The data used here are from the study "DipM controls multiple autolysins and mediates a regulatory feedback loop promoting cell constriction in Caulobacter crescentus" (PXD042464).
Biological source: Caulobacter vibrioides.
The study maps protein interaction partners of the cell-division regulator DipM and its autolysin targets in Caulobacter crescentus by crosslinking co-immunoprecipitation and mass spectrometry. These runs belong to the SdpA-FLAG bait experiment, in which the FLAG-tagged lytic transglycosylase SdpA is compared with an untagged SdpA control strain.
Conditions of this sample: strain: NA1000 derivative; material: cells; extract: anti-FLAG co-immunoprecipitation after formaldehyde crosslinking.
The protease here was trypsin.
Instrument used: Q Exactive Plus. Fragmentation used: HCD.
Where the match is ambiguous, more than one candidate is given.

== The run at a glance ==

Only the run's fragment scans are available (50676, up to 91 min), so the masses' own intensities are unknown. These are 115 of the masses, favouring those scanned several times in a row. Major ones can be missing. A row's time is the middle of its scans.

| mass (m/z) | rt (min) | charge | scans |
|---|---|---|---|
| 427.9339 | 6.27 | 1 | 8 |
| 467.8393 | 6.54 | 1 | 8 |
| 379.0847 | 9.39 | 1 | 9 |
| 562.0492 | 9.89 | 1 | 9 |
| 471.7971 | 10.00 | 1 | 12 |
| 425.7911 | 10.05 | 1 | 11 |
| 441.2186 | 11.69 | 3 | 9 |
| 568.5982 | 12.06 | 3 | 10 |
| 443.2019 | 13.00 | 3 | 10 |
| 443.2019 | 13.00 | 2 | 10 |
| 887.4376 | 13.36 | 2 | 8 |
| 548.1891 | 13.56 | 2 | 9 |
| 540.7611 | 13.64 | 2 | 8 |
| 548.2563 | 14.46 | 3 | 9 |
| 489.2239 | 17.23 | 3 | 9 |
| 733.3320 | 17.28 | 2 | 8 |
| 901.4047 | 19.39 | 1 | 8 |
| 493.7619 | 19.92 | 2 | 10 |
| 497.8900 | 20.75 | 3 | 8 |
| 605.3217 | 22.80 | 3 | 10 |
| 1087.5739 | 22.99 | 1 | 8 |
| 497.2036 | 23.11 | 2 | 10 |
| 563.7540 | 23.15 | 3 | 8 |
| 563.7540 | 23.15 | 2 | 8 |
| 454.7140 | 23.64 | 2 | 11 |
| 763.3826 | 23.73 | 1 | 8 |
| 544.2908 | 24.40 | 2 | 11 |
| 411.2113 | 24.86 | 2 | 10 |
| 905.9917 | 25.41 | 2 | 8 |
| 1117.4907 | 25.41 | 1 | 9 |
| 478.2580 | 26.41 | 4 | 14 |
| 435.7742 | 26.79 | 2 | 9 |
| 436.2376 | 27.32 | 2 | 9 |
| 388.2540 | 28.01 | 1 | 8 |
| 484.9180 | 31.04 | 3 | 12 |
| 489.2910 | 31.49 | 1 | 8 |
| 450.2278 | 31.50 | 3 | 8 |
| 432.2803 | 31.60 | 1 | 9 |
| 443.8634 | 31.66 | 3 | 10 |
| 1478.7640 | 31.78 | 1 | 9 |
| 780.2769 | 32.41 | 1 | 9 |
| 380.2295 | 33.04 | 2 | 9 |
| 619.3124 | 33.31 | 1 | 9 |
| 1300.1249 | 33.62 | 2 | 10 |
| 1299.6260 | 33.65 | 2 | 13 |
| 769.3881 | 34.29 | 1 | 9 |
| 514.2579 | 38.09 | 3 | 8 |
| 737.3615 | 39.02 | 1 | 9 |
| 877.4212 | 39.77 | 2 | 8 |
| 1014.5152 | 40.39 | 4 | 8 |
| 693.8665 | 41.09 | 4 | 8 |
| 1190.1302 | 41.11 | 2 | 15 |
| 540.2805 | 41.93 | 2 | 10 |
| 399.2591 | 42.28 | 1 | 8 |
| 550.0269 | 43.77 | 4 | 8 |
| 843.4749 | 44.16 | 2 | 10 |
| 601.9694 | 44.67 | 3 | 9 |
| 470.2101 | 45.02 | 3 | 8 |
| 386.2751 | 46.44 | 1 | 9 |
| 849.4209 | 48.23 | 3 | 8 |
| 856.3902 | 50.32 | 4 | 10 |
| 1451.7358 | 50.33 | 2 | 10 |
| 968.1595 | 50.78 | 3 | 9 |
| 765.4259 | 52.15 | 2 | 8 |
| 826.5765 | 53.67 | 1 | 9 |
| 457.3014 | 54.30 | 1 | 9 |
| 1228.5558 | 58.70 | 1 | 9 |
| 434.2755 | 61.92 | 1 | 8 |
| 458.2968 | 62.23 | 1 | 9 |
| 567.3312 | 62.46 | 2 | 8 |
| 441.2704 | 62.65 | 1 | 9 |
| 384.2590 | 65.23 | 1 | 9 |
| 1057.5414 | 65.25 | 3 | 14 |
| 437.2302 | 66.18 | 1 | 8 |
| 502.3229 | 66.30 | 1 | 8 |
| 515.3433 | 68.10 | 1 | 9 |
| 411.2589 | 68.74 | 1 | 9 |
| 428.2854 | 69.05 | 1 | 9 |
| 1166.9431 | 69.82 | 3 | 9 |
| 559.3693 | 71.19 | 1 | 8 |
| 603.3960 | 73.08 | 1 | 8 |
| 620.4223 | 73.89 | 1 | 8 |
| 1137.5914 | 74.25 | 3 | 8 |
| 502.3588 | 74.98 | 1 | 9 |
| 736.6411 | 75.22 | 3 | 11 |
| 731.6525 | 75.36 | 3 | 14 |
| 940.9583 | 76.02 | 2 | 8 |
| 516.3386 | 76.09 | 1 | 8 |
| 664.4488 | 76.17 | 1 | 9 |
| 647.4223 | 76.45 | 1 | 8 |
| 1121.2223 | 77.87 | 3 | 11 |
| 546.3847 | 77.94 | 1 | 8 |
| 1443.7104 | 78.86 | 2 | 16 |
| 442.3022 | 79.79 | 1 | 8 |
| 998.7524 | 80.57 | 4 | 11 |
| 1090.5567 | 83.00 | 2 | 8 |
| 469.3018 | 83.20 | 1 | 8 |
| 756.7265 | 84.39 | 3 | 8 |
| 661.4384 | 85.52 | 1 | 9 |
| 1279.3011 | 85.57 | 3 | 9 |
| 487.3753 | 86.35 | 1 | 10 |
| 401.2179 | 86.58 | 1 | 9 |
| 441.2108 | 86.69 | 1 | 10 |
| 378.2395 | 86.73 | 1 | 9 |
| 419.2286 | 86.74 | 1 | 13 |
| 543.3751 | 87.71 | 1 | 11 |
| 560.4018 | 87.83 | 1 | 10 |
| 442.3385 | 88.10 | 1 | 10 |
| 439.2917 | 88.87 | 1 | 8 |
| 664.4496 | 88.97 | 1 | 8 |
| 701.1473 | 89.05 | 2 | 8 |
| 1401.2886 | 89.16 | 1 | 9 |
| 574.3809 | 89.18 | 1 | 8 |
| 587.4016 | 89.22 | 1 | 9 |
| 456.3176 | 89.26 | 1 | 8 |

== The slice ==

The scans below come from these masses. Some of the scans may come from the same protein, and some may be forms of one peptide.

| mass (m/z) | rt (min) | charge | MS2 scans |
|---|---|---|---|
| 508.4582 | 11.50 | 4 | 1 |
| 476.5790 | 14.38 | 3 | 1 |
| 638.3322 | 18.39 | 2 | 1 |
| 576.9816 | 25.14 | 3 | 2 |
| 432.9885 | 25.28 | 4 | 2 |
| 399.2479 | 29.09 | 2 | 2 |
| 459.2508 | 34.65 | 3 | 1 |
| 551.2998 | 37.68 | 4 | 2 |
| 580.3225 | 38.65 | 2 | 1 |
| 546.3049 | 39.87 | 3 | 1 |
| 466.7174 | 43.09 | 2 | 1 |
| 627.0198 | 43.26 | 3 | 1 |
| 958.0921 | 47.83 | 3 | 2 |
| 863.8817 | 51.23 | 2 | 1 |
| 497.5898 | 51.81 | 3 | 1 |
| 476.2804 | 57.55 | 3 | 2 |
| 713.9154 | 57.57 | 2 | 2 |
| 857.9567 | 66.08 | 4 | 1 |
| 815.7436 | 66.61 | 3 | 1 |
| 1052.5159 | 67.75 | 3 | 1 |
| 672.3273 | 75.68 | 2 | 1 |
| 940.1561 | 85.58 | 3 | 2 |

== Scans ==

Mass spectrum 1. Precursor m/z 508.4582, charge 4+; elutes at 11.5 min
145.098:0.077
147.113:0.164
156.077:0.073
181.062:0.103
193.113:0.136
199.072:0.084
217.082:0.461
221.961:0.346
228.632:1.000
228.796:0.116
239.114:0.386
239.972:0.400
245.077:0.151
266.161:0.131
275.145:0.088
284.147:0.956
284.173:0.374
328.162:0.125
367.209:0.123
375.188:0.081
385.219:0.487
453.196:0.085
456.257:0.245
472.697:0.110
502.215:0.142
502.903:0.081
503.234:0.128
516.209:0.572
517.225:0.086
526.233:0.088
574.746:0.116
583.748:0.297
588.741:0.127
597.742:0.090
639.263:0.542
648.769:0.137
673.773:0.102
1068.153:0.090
Peaks accounted for: none
Best hit: unassigned

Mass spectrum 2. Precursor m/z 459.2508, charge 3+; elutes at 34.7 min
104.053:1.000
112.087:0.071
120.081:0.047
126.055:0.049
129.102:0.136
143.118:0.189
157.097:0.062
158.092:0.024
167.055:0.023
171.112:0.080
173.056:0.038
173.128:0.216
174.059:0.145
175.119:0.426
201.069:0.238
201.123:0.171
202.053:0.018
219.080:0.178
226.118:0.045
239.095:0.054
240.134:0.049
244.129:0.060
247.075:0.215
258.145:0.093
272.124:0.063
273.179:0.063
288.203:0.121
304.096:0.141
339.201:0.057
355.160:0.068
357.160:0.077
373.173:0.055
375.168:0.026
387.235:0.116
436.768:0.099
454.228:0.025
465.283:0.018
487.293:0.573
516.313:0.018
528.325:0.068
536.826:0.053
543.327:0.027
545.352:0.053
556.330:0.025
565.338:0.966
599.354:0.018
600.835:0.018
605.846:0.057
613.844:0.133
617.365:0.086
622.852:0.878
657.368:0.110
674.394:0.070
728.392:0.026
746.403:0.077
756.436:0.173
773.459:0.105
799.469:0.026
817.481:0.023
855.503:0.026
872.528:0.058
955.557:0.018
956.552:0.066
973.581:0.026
Peaks accounted for:
175.12  y(1) +R
545.35  y(4) +TLR
273.18  y(4) 2+
674.39  y(5) +E
773.46  y(6) +V
387.24  y(6) 2+
872.53  y(7) +V
436.77  y(7) 2+
973.58  y(8) +T
487.29  y(8) 2+
536.83  y(9) 2+ +V
565.34  y(10) 2+ +G
622.85  y(11) 2+ +D
247.08  b(2) +MD
304.10  b(3) +G
158.09  y(1)-NH3
528.33  y(4)-NH3
657.37  y(5)-NH3
756.44  y(6)-NH3
855.50  y(7)-NH3
956.55  y(8)-NH3
556.33  y(10)-H2O 2+
613.84  y(11)-H2O 2+
219.08  a(2)
129.10  internal-GV-CO
157.10  internal-GV
173.06  internal-DG
173.13  internal-VT-CO
201.12  internal-VT
240.13  internal-GVT-H2O
258.15  internal-GVT
272.12  internal-DGV
373.17  internal-DGVT
104.05  immonium M
112.09  immonium R-NH3
Best hit: MDGVTVVETLRR - firm
Protein: Two-component response regulator (CCNA_02845, A0A0H3CD88)

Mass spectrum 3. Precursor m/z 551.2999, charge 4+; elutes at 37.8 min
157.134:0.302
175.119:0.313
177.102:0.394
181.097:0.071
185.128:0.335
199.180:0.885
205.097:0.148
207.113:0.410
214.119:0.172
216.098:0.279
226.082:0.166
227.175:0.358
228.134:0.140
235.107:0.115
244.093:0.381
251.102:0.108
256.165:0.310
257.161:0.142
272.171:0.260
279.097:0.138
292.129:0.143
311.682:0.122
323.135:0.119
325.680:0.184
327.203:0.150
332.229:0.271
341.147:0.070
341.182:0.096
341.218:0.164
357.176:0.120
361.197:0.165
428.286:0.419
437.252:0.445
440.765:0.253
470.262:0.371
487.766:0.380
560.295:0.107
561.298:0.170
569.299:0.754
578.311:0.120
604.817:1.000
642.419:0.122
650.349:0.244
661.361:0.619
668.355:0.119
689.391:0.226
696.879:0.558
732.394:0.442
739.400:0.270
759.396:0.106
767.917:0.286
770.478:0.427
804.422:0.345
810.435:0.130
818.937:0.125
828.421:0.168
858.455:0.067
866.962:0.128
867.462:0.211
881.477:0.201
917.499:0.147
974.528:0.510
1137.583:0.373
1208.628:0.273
Peaks accounted for:
332.23  y(3) +GKK
561.30  y(5) +ND
689.39  y(6) +K
804.42  y(7) +D
917.50  y(8) +L
974.53  y(9) +G
487.77  y(9) 2+
1137.58  y(10) +Y
569.30  y(10) 2+
1208.63  y(11) +A
604.82  y(11) 2+
661.36  y(12) 2+ +L
696.88  y(13) 2+ +A
732.39  y(14) 2+ +A
767.92  y(15) 2+ +A
866.96  y(17) 2+ +PT
578.31  y(17) 3+
227.18  b(2) +II
341.22  b(3) +N
470.26  b(4) +E
668.36  b(6) +PT
739.40  b(7) +A
810.44  b(8) +A
881.48  b(9) +A
560.30  y(10)-H2O 2+
759.40  y(15)-NH3 2+
858.46  y(17)-NH3 2+
650.35  b(6)-H2O
199.18  a(2)
157.13  internal-AL-CO
185.13  internal-AL
207.11  internal-AY-CO
214.12  internal-AAA
216.10  internal-NE-CO
226.08  internal-NE-H2O
228.13  internal-IN
235.11  internal-AY
244.09  internal-NE
256.17  internal-AAL
292.13  internal-AYG
323.14  internal-NEP-H2O
327.20  internal-AAAL
341.15  internal-NEP
341.18  internal-PTAA
357.18  internal-INE
867.46  y(17) 2+ M+1
Best hit: IINEPTAAALAYGLDKNDGKK - firm
Protein: Chaperone protein DnaK (dnaK, P20442)

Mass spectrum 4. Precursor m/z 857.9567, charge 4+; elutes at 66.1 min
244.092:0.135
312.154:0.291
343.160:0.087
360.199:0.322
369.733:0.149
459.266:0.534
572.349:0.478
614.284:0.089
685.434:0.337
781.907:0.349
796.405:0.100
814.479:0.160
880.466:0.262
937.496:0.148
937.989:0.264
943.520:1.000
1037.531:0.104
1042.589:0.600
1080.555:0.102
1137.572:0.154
Peaks accounted for:
360.20  y(3) +NAR
459.27  y(4) +V
572.35  y(5) +I
685.43  y(6) +L
814.48  y(7) +E
943.52  y(8) +E
1042.59  y(9) +V
244.09  b(2) +NE
343.16  b(3) +V
1037.53  b(9)
781.91  b(14) 2+
937.50  b(17) 2+ +PVD
1080.56  b(20) 2+ +SQA
1137.57  b(21) 2+ +N
796.41  b(22) 3+ +L
312.15  internal-PVD
Best hit: NEVSIHQTKPVDLTPVDSQANLVEELIVNAR - good
Protein: GumN superfamily protein (CCNA_00732, A0A0H3C4G8)

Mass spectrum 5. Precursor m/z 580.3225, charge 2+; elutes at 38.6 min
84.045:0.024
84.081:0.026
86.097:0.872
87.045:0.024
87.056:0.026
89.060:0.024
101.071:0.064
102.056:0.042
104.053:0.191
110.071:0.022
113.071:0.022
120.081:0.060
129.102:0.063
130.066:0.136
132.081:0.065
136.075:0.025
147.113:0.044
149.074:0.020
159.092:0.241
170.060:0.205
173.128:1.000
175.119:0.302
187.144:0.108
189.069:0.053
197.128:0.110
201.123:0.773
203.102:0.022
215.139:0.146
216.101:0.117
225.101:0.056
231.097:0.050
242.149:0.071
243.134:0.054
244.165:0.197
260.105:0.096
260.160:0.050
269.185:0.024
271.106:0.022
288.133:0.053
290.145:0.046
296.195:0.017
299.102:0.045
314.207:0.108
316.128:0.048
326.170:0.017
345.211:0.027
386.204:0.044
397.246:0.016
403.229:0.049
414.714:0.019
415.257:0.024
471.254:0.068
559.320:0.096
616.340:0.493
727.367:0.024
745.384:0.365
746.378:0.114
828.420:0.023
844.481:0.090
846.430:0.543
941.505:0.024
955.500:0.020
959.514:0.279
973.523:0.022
Peaks accounted for:
175.12  y(1) +R
290.15  y(2) +D
403.23  y(3) +L
559.32  y(5) +GV
616.34  y(6) +G
745.38  y(7) +E
846.43  y(8) +T
959.51  y(9) +L
201.12  b(2) +SL
314.21  b(3) +L
415.26  b(4) +T
386.20  y(3)-NH3
727.37  y(7)-H2O
828.42  y(8)-H2O
414.71  y(8)-H2O 2+
941.51  y(9)-H2O
471.25  y(9)-H2O 2+
296.20  b(3)-H2O
397.25  b(4)-H2O
173.13  a(2)
187.14  internal-LT-CO
197.13  internal-LT-H2O
203.10  internal-TE-CO
215.14  internal-LT
231.10  internal-TE
84.05  immonium E-H2O
86.10  immonium L/I
102.06  immonium E
Best hit: SLLTEGGVLDR - firm
Protein: GumN superfamily protein (CCNA_00732, A0A0H3C4G8)

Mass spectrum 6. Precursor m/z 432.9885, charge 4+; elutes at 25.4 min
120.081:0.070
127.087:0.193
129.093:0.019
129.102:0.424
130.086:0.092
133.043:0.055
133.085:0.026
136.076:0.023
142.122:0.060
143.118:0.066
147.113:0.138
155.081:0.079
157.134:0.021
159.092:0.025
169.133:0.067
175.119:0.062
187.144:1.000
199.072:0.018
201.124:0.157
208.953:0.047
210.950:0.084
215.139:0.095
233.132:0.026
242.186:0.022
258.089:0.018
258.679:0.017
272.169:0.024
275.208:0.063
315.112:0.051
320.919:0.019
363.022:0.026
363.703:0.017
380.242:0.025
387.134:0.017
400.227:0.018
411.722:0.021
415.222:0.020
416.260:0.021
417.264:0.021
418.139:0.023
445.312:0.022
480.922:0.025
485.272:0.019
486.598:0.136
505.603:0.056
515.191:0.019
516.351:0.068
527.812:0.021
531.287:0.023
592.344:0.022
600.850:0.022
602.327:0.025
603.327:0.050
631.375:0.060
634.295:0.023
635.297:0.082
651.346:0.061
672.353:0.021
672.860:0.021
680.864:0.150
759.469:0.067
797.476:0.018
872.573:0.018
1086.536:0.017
Peaks accounted for:
147.11  y(1) +K
275.21  y(2) +K
445.31  y(4) +GL
516.35  y(5) +A
258.68  y(5) 2+
631.38  y(6) +D
759.47  y(7) +K
380.24  y(7) 2+
600.85  y(11) 2+
680.86  y(12) 2+ +C(cam)
486.60  y(13) 3+ +P
505.60  y(14) 3+ +G
215.14  b(2) +TI
129.10  y(1)-H2O
130.09  y(1)-NH3
527.81  y(10)-NH3 2+
592.34  y(11)-NH3 2+
672.35  y(12)-NH3 2+
634.30  b(12)-NH3 2+
187.14  a(2)
127.09  internal-GP-CO
155.08  internal-GP
242.19  internal-LK
258.09  internal-PC(cam)
315.11  internal-GPC(cam)
387.13  internal-PC(cam)E
418.14  internal-C(cam)EQ
515.19  internal-PC(cam)EQ
133.04  immonium C(cam)
672.86  y(12)-NH3 2+ M+1
Best hit: TIGPC(cam)EQALKDAGLKK - firm
Protein: Chaperone protein DnaK (dnaK, P20442)

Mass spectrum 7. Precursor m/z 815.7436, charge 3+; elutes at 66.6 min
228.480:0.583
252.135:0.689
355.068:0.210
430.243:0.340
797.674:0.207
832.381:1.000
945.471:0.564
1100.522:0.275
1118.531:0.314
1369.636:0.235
Peaks accounted for:
430.24  y(3) +PWK
832.38  y(7)
945.47  y(8) +L
1118.53  b(10)
1100.52  b(10)-H2O
1369.64  b(13)-H2O
Best hit: DNVAFHTVSFPATILGSEEPWK - tentative
Protein: Methionine--tRNA ligase (metG, B8H5U4), if the peptide is right

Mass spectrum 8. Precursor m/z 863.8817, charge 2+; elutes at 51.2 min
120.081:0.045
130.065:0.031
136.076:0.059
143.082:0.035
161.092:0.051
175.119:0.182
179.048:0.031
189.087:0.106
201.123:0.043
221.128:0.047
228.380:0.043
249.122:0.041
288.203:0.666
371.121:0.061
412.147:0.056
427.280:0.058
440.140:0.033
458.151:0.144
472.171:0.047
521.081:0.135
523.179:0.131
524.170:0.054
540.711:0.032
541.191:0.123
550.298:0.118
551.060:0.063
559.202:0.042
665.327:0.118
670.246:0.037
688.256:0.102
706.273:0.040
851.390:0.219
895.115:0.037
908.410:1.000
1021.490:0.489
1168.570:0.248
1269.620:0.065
Peaks accounted for:
175.12  y(1) +R
288.20  y(2) +L
550.30  y(4) +FD
665.33  y(5) +D
851.39  y(7) +GE
908.41  y(8) +G
1021.49  y(9) +L
1168.57  y(10) +F
1269.62  y(11) +T
189.09  b(2) +ST
458.15  b(5) +N(-nh3)GD
559.20  b(6) +T
706.27  b(7) +F
440.14  b(5)-H2O
541.19  b(6)-H2O
688.26  b(7)-H2O
161.09  a(2)
221.13  internal-TF-CO
249.12  internal-TF
371.12  internal-TN(-nh3)GD
120.08  immonium F
Best hit: STN(-nh3)GDTFLGGEDFDLR - fair
Protein: Chaperone protein DnaK (dnaK, P20442), if the peptide is right

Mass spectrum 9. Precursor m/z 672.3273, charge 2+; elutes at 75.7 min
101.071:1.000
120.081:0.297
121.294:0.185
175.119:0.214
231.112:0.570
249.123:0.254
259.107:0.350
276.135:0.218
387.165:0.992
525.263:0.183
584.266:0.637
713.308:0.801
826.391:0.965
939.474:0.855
Peaks accounted for:
175.12  y(1) +R
584.27  y(4) +FMM
713.31  y(5) +E
826.39  y(6) +L
939.47  y(7) +L
525.26  y(8)-H2O 2+
259.11  b(2)-H2O
387.17  b(3)-H2O
249.12  a(2)
276.14  internal-FQ
101.07  immonium Q
120.08  immonium F
Best hit: EFQLLEFMMR - firm
Protein: Two-component response regulator (CCNA_02845, A0A0H3CD88)

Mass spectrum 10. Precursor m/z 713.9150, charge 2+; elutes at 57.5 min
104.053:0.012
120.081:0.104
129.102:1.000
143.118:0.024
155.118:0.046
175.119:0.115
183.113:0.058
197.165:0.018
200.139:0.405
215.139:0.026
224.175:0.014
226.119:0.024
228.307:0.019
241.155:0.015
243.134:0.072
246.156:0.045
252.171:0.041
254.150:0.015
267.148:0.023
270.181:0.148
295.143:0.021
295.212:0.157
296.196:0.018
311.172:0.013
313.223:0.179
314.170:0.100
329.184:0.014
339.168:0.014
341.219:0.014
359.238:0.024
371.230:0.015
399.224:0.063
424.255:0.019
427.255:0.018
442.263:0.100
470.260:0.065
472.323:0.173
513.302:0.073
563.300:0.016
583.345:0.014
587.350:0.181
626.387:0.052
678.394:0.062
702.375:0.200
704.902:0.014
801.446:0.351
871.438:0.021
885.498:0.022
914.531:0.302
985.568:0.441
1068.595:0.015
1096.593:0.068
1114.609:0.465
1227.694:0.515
Peaks accounted for:
175.12  y(1) +R
246.16  y(2) +A
359.24  y(3) +I
472.32  y(4) +L
587.35  y(5) +D
702.38  y(6) +D
801.45  y(7) +V
914.53  y(8) +L
985.57  y(9) +A
1114.61  y(10) +E
1227.69  y(11) +L
678.39  y(12) 2+ +K
200.14  b(2) +AK
313.22  b(3) +L
442.26  b(4) +E
513.30  b(5) +A
626.39  b(6) +L
1068.60  b(10)
1096.59  y(10)-H2O
183.11  b(2)-NH3
295.21  b(3)-H2O
296.20  b(3)-NH3
424.26  b(4)-H2O
215.14  internal-LE-CO
243.13  internal-LE
314.17  internal-LEA
371.23  internal-KLE
399.22  internal-ALVD
427.26  internal-LEAL
Best hit: AKLEALVDDLIAR - firm
Protein: Chaperone protein DnaK (dnaK, P20442)

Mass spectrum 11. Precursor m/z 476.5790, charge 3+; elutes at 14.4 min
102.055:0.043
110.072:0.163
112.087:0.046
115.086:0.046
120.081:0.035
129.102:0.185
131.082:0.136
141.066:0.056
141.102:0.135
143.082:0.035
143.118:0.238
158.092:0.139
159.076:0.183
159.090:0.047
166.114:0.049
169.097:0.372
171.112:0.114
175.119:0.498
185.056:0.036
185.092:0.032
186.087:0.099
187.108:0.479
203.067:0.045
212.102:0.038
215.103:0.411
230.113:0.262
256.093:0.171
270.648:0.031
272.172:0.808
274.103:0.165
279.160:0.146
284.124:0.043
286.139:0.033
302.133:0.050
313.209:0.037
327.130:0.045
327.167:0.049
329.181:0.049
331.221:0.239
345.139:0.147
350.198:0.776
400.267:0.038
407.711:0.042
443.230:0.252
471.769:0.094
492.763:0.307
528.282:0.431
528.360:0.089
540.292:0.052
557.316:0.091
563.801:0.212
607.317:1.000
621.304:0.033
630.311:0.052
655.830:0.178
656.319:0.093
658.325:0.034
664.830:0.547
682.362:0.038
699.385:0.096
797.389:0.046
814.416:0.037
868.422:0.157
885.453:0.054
Peaks accounted for:
175.12  y(1) +R
331.22  y(2) +R
166.11  y(2) 2+
557.32  y(4) +PE
279.16  y(4) 2+
699.39  y(6) +AA
350.20  y(6) 2+
814.42  y(7) +D
407.71  y(7) 2+
885.45  y(8) +A
443.23  y(8) 2+
492.76  y(9) 2+ +V
528.28  y(10) 2+ +A
563.80  y(11) 2+ +A
607.32  y(12) 2+ +S
664.83  y(13) 2+ +D
215.10  b(2) +VD
302.13  b(3) +S
158.09  y(1)-NH3
313.21  y(2)-H2O
540.29  y(4)-NH3
270.65  y(4)-NH3 2+
682.36  y(6)-NH3
797.39  y(7)-NH3
868.42  y(8)-NH3
655.83  y(13)-H2O 2+
656.32  y(13)-NH3 2+
284.12  b(3)-H2O
187.11  a(2)
115.09  internal-AA-CO
131.08  internal-SA-CO
141.07  internal-SA-H2O
141.10  internal-AP-CO
143.08  internal-AA
143.12  internal-AV-CO
159.08  internal-SA
169.10  internal-AP
171.11  internal-AV
185.06  internal-DS-H2O
203.07  internal-DS
212.10  internal-SAA-H2O
230.11  internal-SAA
256.09  internal-DSA-H2O
274.10  internal-DSA
286.14  internal-VAD
329.18  internal-SAAV
345.14  internal-DSAA
102.06  immonium E
112.09  immonium R-NH3
Best hit: VDSAAVADAAPERR - firm
Protein: DctA-YdbH superfamily protein (CCNA_03665, A0A0H3CCS4)

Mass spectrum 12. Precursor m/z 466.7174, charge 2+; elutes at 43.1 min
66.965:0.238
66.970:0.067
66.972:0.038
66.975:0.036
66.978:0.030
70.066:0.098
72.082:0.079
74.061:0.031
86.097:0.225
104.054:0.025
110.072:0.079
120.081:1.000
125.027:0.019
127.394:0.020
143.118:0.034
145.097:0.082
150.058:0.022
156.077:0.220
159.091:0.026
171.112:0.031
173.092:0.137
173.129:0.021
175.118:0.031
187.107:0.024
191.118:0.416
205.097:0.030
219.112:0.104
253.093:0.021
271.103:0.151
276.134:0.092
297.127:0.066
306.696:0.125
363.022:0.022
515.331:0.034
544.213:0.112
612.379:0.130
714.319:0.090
Peaks accounted for:
156.08  y(1) +H
271.10  y(2) +D
544.21  y(4) +SW
714.32  y(6) +GL
219.11  b(2) +AF
276.13  b(3) +G
253.09  y(2)-H2O
191.12  a(2)
143.12  internal-GL-CO
171.11  internal-GL
205.10  internal-FG
86.10  immonium L/I
110.07  immonium H
120.08  immonium F
159.09  immonium W
Best hit: AFGLSWDH - firm
Protein: Methionine--tRNA ligase (metG, B8H5U4)

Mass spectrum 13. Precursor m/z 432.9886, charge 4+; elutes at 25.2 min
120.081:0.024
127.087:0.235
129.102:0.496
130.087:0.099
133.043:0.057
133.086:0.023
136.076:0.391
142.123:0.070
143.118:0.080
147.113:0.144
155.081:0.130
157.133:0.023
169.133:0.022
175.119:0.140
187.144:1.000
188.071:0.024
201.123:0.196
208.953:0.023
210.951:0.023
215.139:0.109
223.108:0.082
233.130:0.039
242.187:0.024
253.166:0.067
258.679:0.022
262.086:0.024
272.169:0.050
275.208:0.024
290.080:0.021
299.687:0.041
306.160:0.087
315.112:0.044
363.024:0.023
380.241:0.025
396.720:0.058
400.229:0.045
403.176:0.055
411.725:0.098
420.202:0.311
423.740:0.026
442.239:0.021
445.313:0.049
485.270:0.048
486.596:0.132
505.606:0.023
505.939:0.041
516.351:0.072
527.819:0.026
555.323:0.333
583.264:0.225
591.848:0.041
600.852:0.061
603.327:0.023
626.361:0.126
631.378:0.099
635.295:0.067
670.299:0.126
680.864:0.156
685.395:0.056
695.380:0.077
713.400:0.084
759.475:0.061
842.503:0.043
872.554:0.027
The same precursor as scan 6 and at about the same time. The peaks in common include that scan's y(5) 2+, y(6), y(7), y(7) 2+, y(11) 2+, y(12) 2+, y(13) 3+ and y(14) 3+.
Peaks accounted for:
147.11  y(1) +K
275.21  y(2) +K
445.31  y(4) +GL
516.35  y(5) +A
258.68  y(5) 2+
631.38  y(6) +D
759.48  y(7) +K
380.24  y(7) 2+
872.55  y(8) +L
600.85  y(11) 2+ +EQA
680.86  y(12) 2+ +C(cam)
486.60  y(13) 3+ +P
505.61  y(14) 3+ +G
215.14  b(2) +TI
129.10  y(1)-H2O
130.09  y(1)-NH3
527.82  y(10)-NH3 2+
591.85  y(11)-H2O 2+
187.14  a(2)
315.11  internal-GPC(cam)
133.04  immonium C(cam)
505.94  y(14) 3+ M+1
Best hit: TIGPC(cam)EQALKDAGLKK - firm
Protein: Chaperone protein DnaK (dnaK, P20442)

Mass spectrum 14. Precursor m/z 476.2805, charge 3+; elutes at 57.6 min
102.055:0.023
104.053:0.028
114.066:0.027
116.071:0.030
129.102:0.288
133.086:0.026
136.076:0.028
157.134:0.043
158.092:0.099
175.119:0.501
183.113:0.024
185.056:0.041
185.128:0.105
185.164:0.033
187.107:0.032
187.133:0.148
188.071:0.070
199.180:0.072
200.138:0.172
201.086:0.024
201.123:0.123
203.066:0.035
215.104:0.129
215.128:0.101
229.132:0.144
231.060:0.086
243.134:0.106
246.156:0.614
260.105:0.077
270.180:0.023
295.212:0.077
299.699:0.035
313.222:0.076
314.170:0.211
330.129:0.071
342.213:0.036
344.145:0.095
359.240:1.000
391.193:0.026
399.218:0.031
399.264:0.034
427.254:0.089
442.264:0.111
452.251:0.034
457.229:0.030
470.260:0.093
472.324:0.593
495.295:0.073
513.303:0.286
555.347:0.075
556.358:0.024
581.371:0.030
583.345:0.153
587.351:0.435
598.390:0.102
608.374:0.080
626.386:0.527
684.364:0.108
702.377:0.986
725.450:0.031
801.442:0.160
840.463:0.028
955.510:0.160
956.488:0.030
Same neutral mass as scan 10, at another charge and at about the same time. The peaks in common include that scan's b(6), y(1), y(2), y(3), y(4), y(5), y(6) and y(7).
Peaks accounted for:
175.12  y(1) +R
246.16  y(2) +A
359.24  y(3) +I
472.32  y(4) +L
587.35  y(5) +D
702.38  y(6) +D
801.44  y(7) +V
200.14  b(2) +AK
313.22  b(3) +L
442.26  b(4) +E
513.30  b(5) +A
626.39  b(6) +L
725.45  b(7) +V
955.51  b(9) +DD
158.09  y(1)-NH3
229.13  y(2)-NH3
342.21  y(3)-NH3
684.36  y(6)-H2O
183.11  b(2)-NH3
295.21  b(3)-H2O
495.30  b(5)-H2O
608.37  b(6)-H2O
598.39  a(6)
157.13  internal-AL-CO
185.13  internal-AL
187.11  internal-VD-CO
201.09  internal-EA
203.07  internal-DD-CO
215.10  internal-VD
231.06  internal-DD
243.13  internal-LE
314.17  internal-LEA
330.13  internal-VDD
344.15  internal-DDL
427.25  internal-LEAL
457.23  internal-DDLI
102.06  immonium E
Best hit: AKLEALVDDLIAR - firm
Protein: Chaperone protein DnaK (dnaK, P20442)

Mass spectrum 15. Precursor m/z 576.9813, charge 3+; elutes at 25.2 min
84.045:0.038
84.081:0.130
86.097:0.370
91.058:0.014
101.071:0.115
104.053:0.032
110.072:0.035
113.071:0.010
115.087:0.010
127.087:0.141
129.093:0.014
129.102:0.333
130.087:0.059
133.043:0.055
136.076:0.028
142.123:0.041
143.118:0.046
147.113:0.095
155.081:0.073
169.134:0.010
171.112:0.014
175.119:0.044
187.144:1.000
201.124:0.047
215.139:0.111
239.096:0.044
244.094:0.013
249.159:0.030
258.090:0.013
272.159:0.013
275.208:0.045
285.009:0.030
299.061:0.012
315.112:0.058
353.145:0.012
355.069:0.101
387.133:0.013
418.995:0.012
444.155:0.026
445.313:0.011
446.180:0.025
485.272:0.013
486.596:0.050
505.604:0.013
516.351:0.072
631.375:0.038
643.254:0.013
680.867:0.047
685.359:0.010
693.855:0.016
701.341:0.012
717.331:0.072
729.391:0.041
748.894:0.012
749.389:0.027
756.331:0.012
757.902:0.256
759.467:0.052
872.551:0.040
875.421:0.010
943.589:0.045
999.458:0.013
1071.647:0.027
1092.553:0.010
The same neutral mass as scan 6, in a different charge state and at about the same time. Shared peaks include scan 6's y(2), y(4), y(5), y(6), y(7), y(12) 2+, y(13) 3+ and y(14) 3+.
Peaks accounted for:
147.11  y(1) +K
275.21  y(2) +K
445.31  y(4) +GL
516.35  y(5) +A
631.38  y(6) +D
759.47  y(7) +K
872.55  y(8) +L
943.59  y(9) +A
1071.65  y(10) +Q
680.87  y(12) 2+ +C(cam)E
729.39  y(13) 2+ +P
486.60  y(13) 3+
757.90  y(14) 2+ +G
505.60  y(14) 3+
215.14  b(2) +TI
272.16  b(3) +G
129.10  y(1)-H2O
130.09  y(1)-NH3
748.89  y(14)-H2O 2+
749.39  y(14)-NH3 2+
187.14  a(2)
127.09  internal-GP-CO
143.12  internal-IG-CO
155.08  internal-GP
171.11  internal-IG
244.09  internal-DAG
258.09  internal-PC(cam)
315.11  internal-GPC(cam)
387.13  internal-PC(cam)E
444.16  internal-GPC(cam)E
84.05  immonium E-H2O
84.08  immonium K-NH3
86.10  immonium L/I
101.07  immonium Q
133.04  immonium C(cam)
Best hit: TIGPC(cam)EQALKDAGLKK - firm
Protein: Chaperone protein DnaK (dnaK, P20442)

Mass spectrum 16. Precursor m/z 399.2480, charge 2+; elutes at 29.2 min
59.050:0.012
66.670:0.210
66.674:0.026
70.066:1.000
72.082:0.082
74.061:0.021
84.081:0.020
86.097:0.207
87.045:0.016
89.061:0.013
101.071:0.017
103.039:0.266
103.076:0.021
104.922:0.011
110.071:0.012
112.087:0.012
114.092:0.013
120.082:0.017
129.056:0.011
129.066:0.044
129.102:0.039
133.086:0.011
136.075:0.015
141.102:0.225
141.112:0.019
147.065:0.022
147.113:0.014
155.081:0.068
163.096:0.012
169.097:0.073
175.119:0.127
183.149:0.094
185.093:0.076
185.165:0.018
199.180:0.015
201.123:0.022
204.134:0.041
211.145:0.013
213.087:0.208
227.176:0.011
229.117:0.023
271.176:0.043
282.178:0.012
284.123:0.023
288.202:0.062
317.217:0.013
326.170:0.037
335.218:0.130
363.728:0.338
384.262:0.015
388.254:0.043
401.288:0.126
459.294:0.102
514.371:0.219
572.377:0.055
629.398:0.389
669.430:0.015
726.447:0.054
Peaks accounted for:
147.11  y(1) +K
204.13  y(2) +G
317.22  y(3) +L
388.25  y(4) +A
459.29  y(5) +A
572.38  y(6) +L
669.43  y(7) +P
335.22  y(7) 2+
726.45  y(8) +G
363.73  y(8) 2+
129.07  b(2) +AG
129.10  y(1)-H2O
101.07  a(2)
155.08  internal-GP
183.15  internal-PL-CO
211.15  internal-PL
70.07  immonium P
84.08  immonium K-NH3
86.10  immonium L/I
Best hit: AGPLAALGK - firm
Protein: L,D-transpeptidase LdtD (ldtD, A0A0H3C6Z6)
Apparently also in the isolation window: APDIIIR, 2+, precursor 399.25. Ions: b(2) 169.10, y(1) 175.12, b(3) 284.12, y(2) 288.20, y(3) 401.29, y(4) 514.37, y(5) 629.40

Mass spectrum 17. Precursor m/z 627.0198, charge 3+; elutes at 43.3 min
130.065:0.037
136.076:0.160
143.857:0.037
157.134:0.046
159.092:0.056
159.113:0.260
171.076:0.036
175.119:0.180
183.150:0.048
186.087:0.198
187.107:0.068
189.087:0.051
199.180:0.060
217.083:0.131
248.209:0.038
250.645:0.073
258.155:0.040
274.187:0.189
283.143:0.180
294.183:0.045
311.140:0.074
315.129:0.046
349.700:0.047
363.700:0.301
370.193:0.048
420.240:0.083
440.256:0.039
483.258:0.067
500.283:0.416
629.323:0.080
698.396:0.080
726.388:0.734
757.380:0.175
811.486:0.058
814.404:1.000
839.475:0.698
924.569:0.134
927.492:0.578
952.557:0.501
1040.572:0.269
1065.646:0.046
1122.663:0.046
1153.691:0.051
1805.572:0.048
Peaks accounted for:
175.12  y(1) +R
274.19  y(2) +V
500.28  y(4) +PE
250.65  y(4) 2+
629.32  y(5) +E
757.38  y(6) +Q
814.40  y(7) +G
927.49  y(8) +I
1040.57  y(9) +I
726.39  b(7)
363.70  b(7) 2+
839.48  b(8) +L
420.24  b(8) 2+
952.56  b(9) +I
1065.65  b(10) +I
1122.66  b(11) +G
483.26  y(4)-NH3
370.19  y(6)-H2O 2+
698.40  a(7)
186.09  internal-AN
315.13  internal-GQE
Best hit: RLDGANVLIIGQEPEVR - firm
Protein: GumN superfamily protein (CCNA_00732, A0A0H3C4G8)

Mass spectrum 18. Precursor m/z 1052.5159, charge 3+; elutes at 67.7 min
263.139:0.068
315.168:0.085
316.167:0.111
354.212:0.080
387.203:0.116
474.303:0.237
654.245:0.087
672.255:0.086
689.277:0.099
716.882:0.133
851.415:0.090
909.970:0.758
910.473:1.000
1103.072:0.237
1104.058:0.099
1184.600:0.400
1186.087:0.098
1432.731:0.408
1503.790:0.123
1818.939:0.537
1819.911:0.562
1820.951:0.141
Peaks accounted for:
474.30  y(4)
851.42  y(7) +FDD
1432.73  y(12)
716.88  y(12) 2+
1503.79  y(13) +A
1818.94  y(16) +PAF
909.97  y(16) 2+
1103.07  y(20) 2+
1184.60  y(21) 2+ +Y
689.28  b(7)
672.26  b(7)-NH3
263.14  internal-VY
315.17  internal-TNV
316.17  internal-PAF
354.21  internal-PQK
387.20  internal-VMGV
910.47  y(16) 2+ M+1
Best hit: VSDGDTNVYVMGVPAFAPQKLDFDDSVLR - good
Protein: GumN superfamily protein (CCNA_00732, A0A0H3C4G8)

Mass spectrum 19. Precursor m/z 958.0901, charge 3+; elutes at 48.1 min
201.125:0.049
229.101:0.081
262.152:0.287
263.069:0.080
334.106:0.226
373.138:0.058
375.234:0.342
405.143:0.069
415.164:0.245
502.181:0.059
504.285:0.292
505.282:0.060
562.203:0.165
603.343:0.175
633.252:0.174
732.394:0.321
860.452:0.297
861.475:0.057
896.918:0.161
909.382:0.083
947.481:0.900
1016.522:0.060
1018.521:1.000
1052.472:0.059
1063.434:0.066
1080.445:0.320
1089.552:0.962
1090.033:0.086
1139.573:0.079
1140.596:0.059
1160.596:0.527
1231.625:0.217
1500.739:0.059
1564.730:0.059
Peaks accounted for:
262.15  y(2) +SR
375.23  y(3) +L
504.29  y(4) +E
603.34  y(5) +V
732.39  y(6) +E
860.45  y(7) +Q
947.48  y(8) +S
1018.52  y(9) +A
1089.55  y(10) +A
1160.60  y(11) +A
1231.63  y(12) +A
1564.73  y(15) +ADM(ox)
896.92  y(17) 2+ +PM
201.13  b(2) +IS
909.38  b(8)
1080.45  b(10) +GN
1500.74  y(15)-CH4SO
1063.43  b(10)-NH3
229.10  internal-PM
263.07  internal-DM(ox)
334.11  internal-ADM(ox)
405.14  internal-ADM(ox)A
415.16  internal-PMAD
562.20  internal-PMADM(ox)
Best hit: ISSSEEFEGNPMADM(ox)AAAASQEVELSR - good; alternatively ISSSEEFEGNPM(ox)ADMAAAASQEVELSR - speculative
Protein: TonB accessory protein exbB (exbB, A0A0H3CAE9)

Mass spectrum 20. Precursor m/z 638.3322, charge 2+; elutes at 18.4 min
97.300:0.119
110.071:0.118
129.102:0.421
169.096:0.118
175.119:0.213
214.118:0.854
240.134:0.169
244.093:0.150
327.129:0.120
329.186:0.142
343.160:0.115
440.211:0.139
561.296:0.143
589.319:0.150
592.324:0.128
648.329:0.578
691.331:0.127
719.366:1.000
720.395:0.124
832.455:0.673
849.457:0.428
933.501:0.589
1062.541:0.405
Peaks accounted for:
175.12  y(1) +R
561.30  y(5)
648.33  y(6) +S
719.37  y(7) +A
832.46  y(8) +L
933.50  y(9) +T
1062.54  y(10) +E
214.12  b(2) +VN
343.16  b(3) +E
244.09  internal-NE
Best hit: VNETLASGETVR - firm
Protein: L,D-transpeptidase LdtD (ldtD, A0A0H3C6Z6)

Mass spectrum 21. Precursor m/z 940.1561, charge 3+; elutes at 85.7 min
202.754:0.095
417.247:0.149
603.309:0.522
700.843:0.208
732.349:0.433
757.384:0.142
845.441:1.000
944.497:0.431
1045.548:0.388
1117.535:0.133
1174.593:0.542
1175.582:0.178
Peaks accounted for:
417.25  y(3) +IER
603.31  y(5) +AD
732.35  y(6) +E
845.44  y(7) +L
944.50  y(8) +V
1045.55  y(9) +T
1174.59  y(10) +E
1117.54  b(11)-H2O
700.84  b(14)-H2O 2+
757.38  b(15)-H2O 2+
Best hit: IGSVDQEHPATPVSLLETVLEADIER - good
Protein: ABC transporter ATP-binding protein (CCNA_01769, A0A0H3C913)

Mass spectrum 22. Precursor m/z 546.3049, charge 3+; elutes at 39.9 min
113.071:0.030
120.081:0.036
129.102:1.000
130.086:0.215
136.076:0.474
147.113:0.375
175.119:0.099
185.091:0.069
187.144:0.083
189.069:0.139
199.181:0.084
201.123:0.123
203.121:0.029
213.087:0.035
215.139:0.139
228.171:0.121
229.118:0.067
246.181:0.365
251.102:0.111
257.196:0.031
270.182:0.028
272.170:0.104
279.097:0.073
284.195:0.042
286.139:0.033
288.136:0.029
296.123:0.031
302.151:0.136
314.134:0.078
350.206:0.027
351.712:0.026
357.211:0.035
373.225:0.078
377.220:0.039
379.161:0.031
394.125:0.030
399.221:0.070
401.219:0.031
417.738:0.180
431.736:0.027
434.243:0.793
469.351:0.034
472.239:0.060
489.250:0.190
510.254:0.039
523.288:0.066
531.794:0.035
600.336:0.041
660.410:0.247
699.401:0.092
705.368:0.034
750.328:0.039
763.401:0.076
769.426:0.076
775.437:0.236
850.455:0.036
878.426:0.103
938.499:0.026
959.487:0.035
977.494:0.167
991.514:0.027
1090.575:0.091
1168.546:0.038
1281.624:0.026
Peaks accounted for:
147.11  y(1) +K
246.18  y(2) +V
377.22  y(3) +M
434.24  y(4) +G
660.41  y(6) +LI
775.44  y(7) +D
938.50  y(8) +Y
1168.55  y(10) +DD
1281.62  y(11) +L
705.37  y(12) 2+ +K
769.43  y(13) 2+ +K
228.17  b(2) +VK
469.35  b(4) +KL
699.40  b(6) +DD
350.21  b(6) 2+
431.74  b(7) 2+ +Y
977.49  b(8) +D
489.25  b(8) 2+
1090.58  b(9) +L
129.10  y(1)-H2O
130.09  y(1)-NH3
959.49  b(8)-H2O
189.07  internal-GM
201.12  internal-LD-CO
229.12  internal-LD
251.10  internal-DY-CO
257.20  internal-KK
279.10  internal-DY
284.20  internal-LIG
288.14  internal-GMV
302.15  internal-IGM
357.21  internal-KLD
394.13  internal-DDY
399.22  internal-DLIG
401.22  internal-IGMV
472.24  internal-KLDD
136.08  immonium Y
Best hit: VKKLDDYDLIGMVK - firm
Protein: GumN superfamily protein (CCNA_00732, A0A0H3C4G8)

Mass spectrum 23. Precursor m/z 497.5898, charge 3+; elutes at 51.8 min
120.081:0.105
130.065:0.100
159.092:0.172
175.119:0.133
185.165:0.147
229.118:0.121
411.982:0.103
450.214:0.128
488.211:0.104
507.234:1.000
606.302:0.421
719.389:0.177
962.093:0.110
Peaks accounted for:
175.12  y(1) +R
450.21  y(4) +GMS
507.23  y(5) +G
606.30  y(6) +V
719.39  y(7) +L
229.12  internal-DI
Best hit: SDIDEVILVGGMSR - good
Protein: Chaperone protein DnaK (dnaK, P20442)

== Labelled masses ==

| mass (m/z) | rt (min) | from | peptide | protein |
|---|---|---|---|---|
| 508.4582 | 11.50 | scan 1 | not assigned | - |
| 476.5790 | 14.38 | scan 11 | VDSAAVADAAPERR | DctA-YdbH superfamily protein (A0A0H3CCS4) |
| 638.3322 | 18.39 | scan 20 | VNETLASGETVR | ldtD |
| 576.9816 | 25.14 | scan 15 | TIGPC(cam)EQALKDAGLKK | dnaK |
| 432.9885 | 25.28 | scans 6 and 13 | TIGPC(cam)EQALKDAGLKK | dnaK |
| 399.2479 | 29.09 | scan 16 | AGPLAALGK | ldtD |
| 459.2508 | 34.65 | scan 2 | MDGVTVVETLRR | Two-component response regulator (A0A0H3CD88) |
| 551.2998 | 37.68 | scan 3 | IINEPTAAALAYGLDKNDGKK | dnaK |
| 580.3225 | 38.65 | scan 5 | SLLTEGGVLDR | GumN superfamily protein (A0A0H3C4G8) |
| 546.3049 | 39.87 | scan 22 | VKKLDDYDLIGMVK | GumN superfamily protein (A0A0H3C4G8) |
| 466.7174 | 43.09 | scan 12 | AFGLSWDH | metG |
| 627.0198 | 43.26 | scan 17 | RLDGANVLIIGQEPEVR | GumN superfamily protein (A0A0H3C4G8) |
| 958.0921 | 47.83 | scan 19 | ISSSEEFEGNPMADM(ox)AAAASQEVELSR (site uncertain) | exbB |
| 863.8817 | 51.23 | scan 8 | STN(-nh3)GDTFLGGEDFDLR (uncertain) | dnaK, if the peptide is right |
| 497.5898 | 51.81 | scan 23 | SDIDEVILVGGMSR | dnaK |
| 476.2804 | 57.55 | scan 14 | AKLEALVDDLIAR | dnaK |
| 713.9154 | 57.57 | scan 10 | AKLEALVDDLIAR | dnaK |
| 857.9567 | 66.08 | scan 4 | NEVSIHQTKPVDLTPVDSQANLVEELIVNAR | GumN superfamily protein (A0A0H3C4G8) |
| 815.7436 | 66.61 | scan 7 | DNVAFHTVSFPATILGSEEPWK (uncertain) | metG, if the peptide is right |
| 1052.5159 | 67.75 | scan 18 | VSDGDTNVYVMGVPAFAPQKLDFDDSVLR | GumN superfamily protein (A0A0H3C4G8) |
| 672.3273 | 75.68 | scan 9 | EFQLLEFMMR | Two-component response regulator (A0A0H3CD88) |
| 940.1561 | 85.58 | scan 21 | IGSVDQEHPATPVSLLETVLEADIER | ABC transporter ATP-binding protein (A0A0H3C913) |

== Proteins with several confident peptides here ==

- Scans 2 and 9: 2 peptides of Two-component response regulator (CCNA_02845, A0A0H3CD88). These scans cover residues 57-68 and 155-164 of its 223 residues.
- Scans 3, 6, 10, 13, 14, 15 and 23: 4 peptides of Chaperone protein DnaK (dnaK, P20442). These scans cover residues 168-188 and 298-340 of its 631 residues. Scan 8 may belong here too.
- Scans 4, 5, 17, 18 and 22: 5 peptides of GumN superfamily protein (CCNA_00732, A0A0H3C4G8). These scans cover residues 44-74, 83-111, 113-129, 222-235 and 328-338 of its 350 residues.
- Scans 16 and 20: 2 peptides of L,D-transpeptidase LdtD (ldtD, A0A0H3C6Z6). These scans cover residues 381-389 and 447-458 of its 502 residues.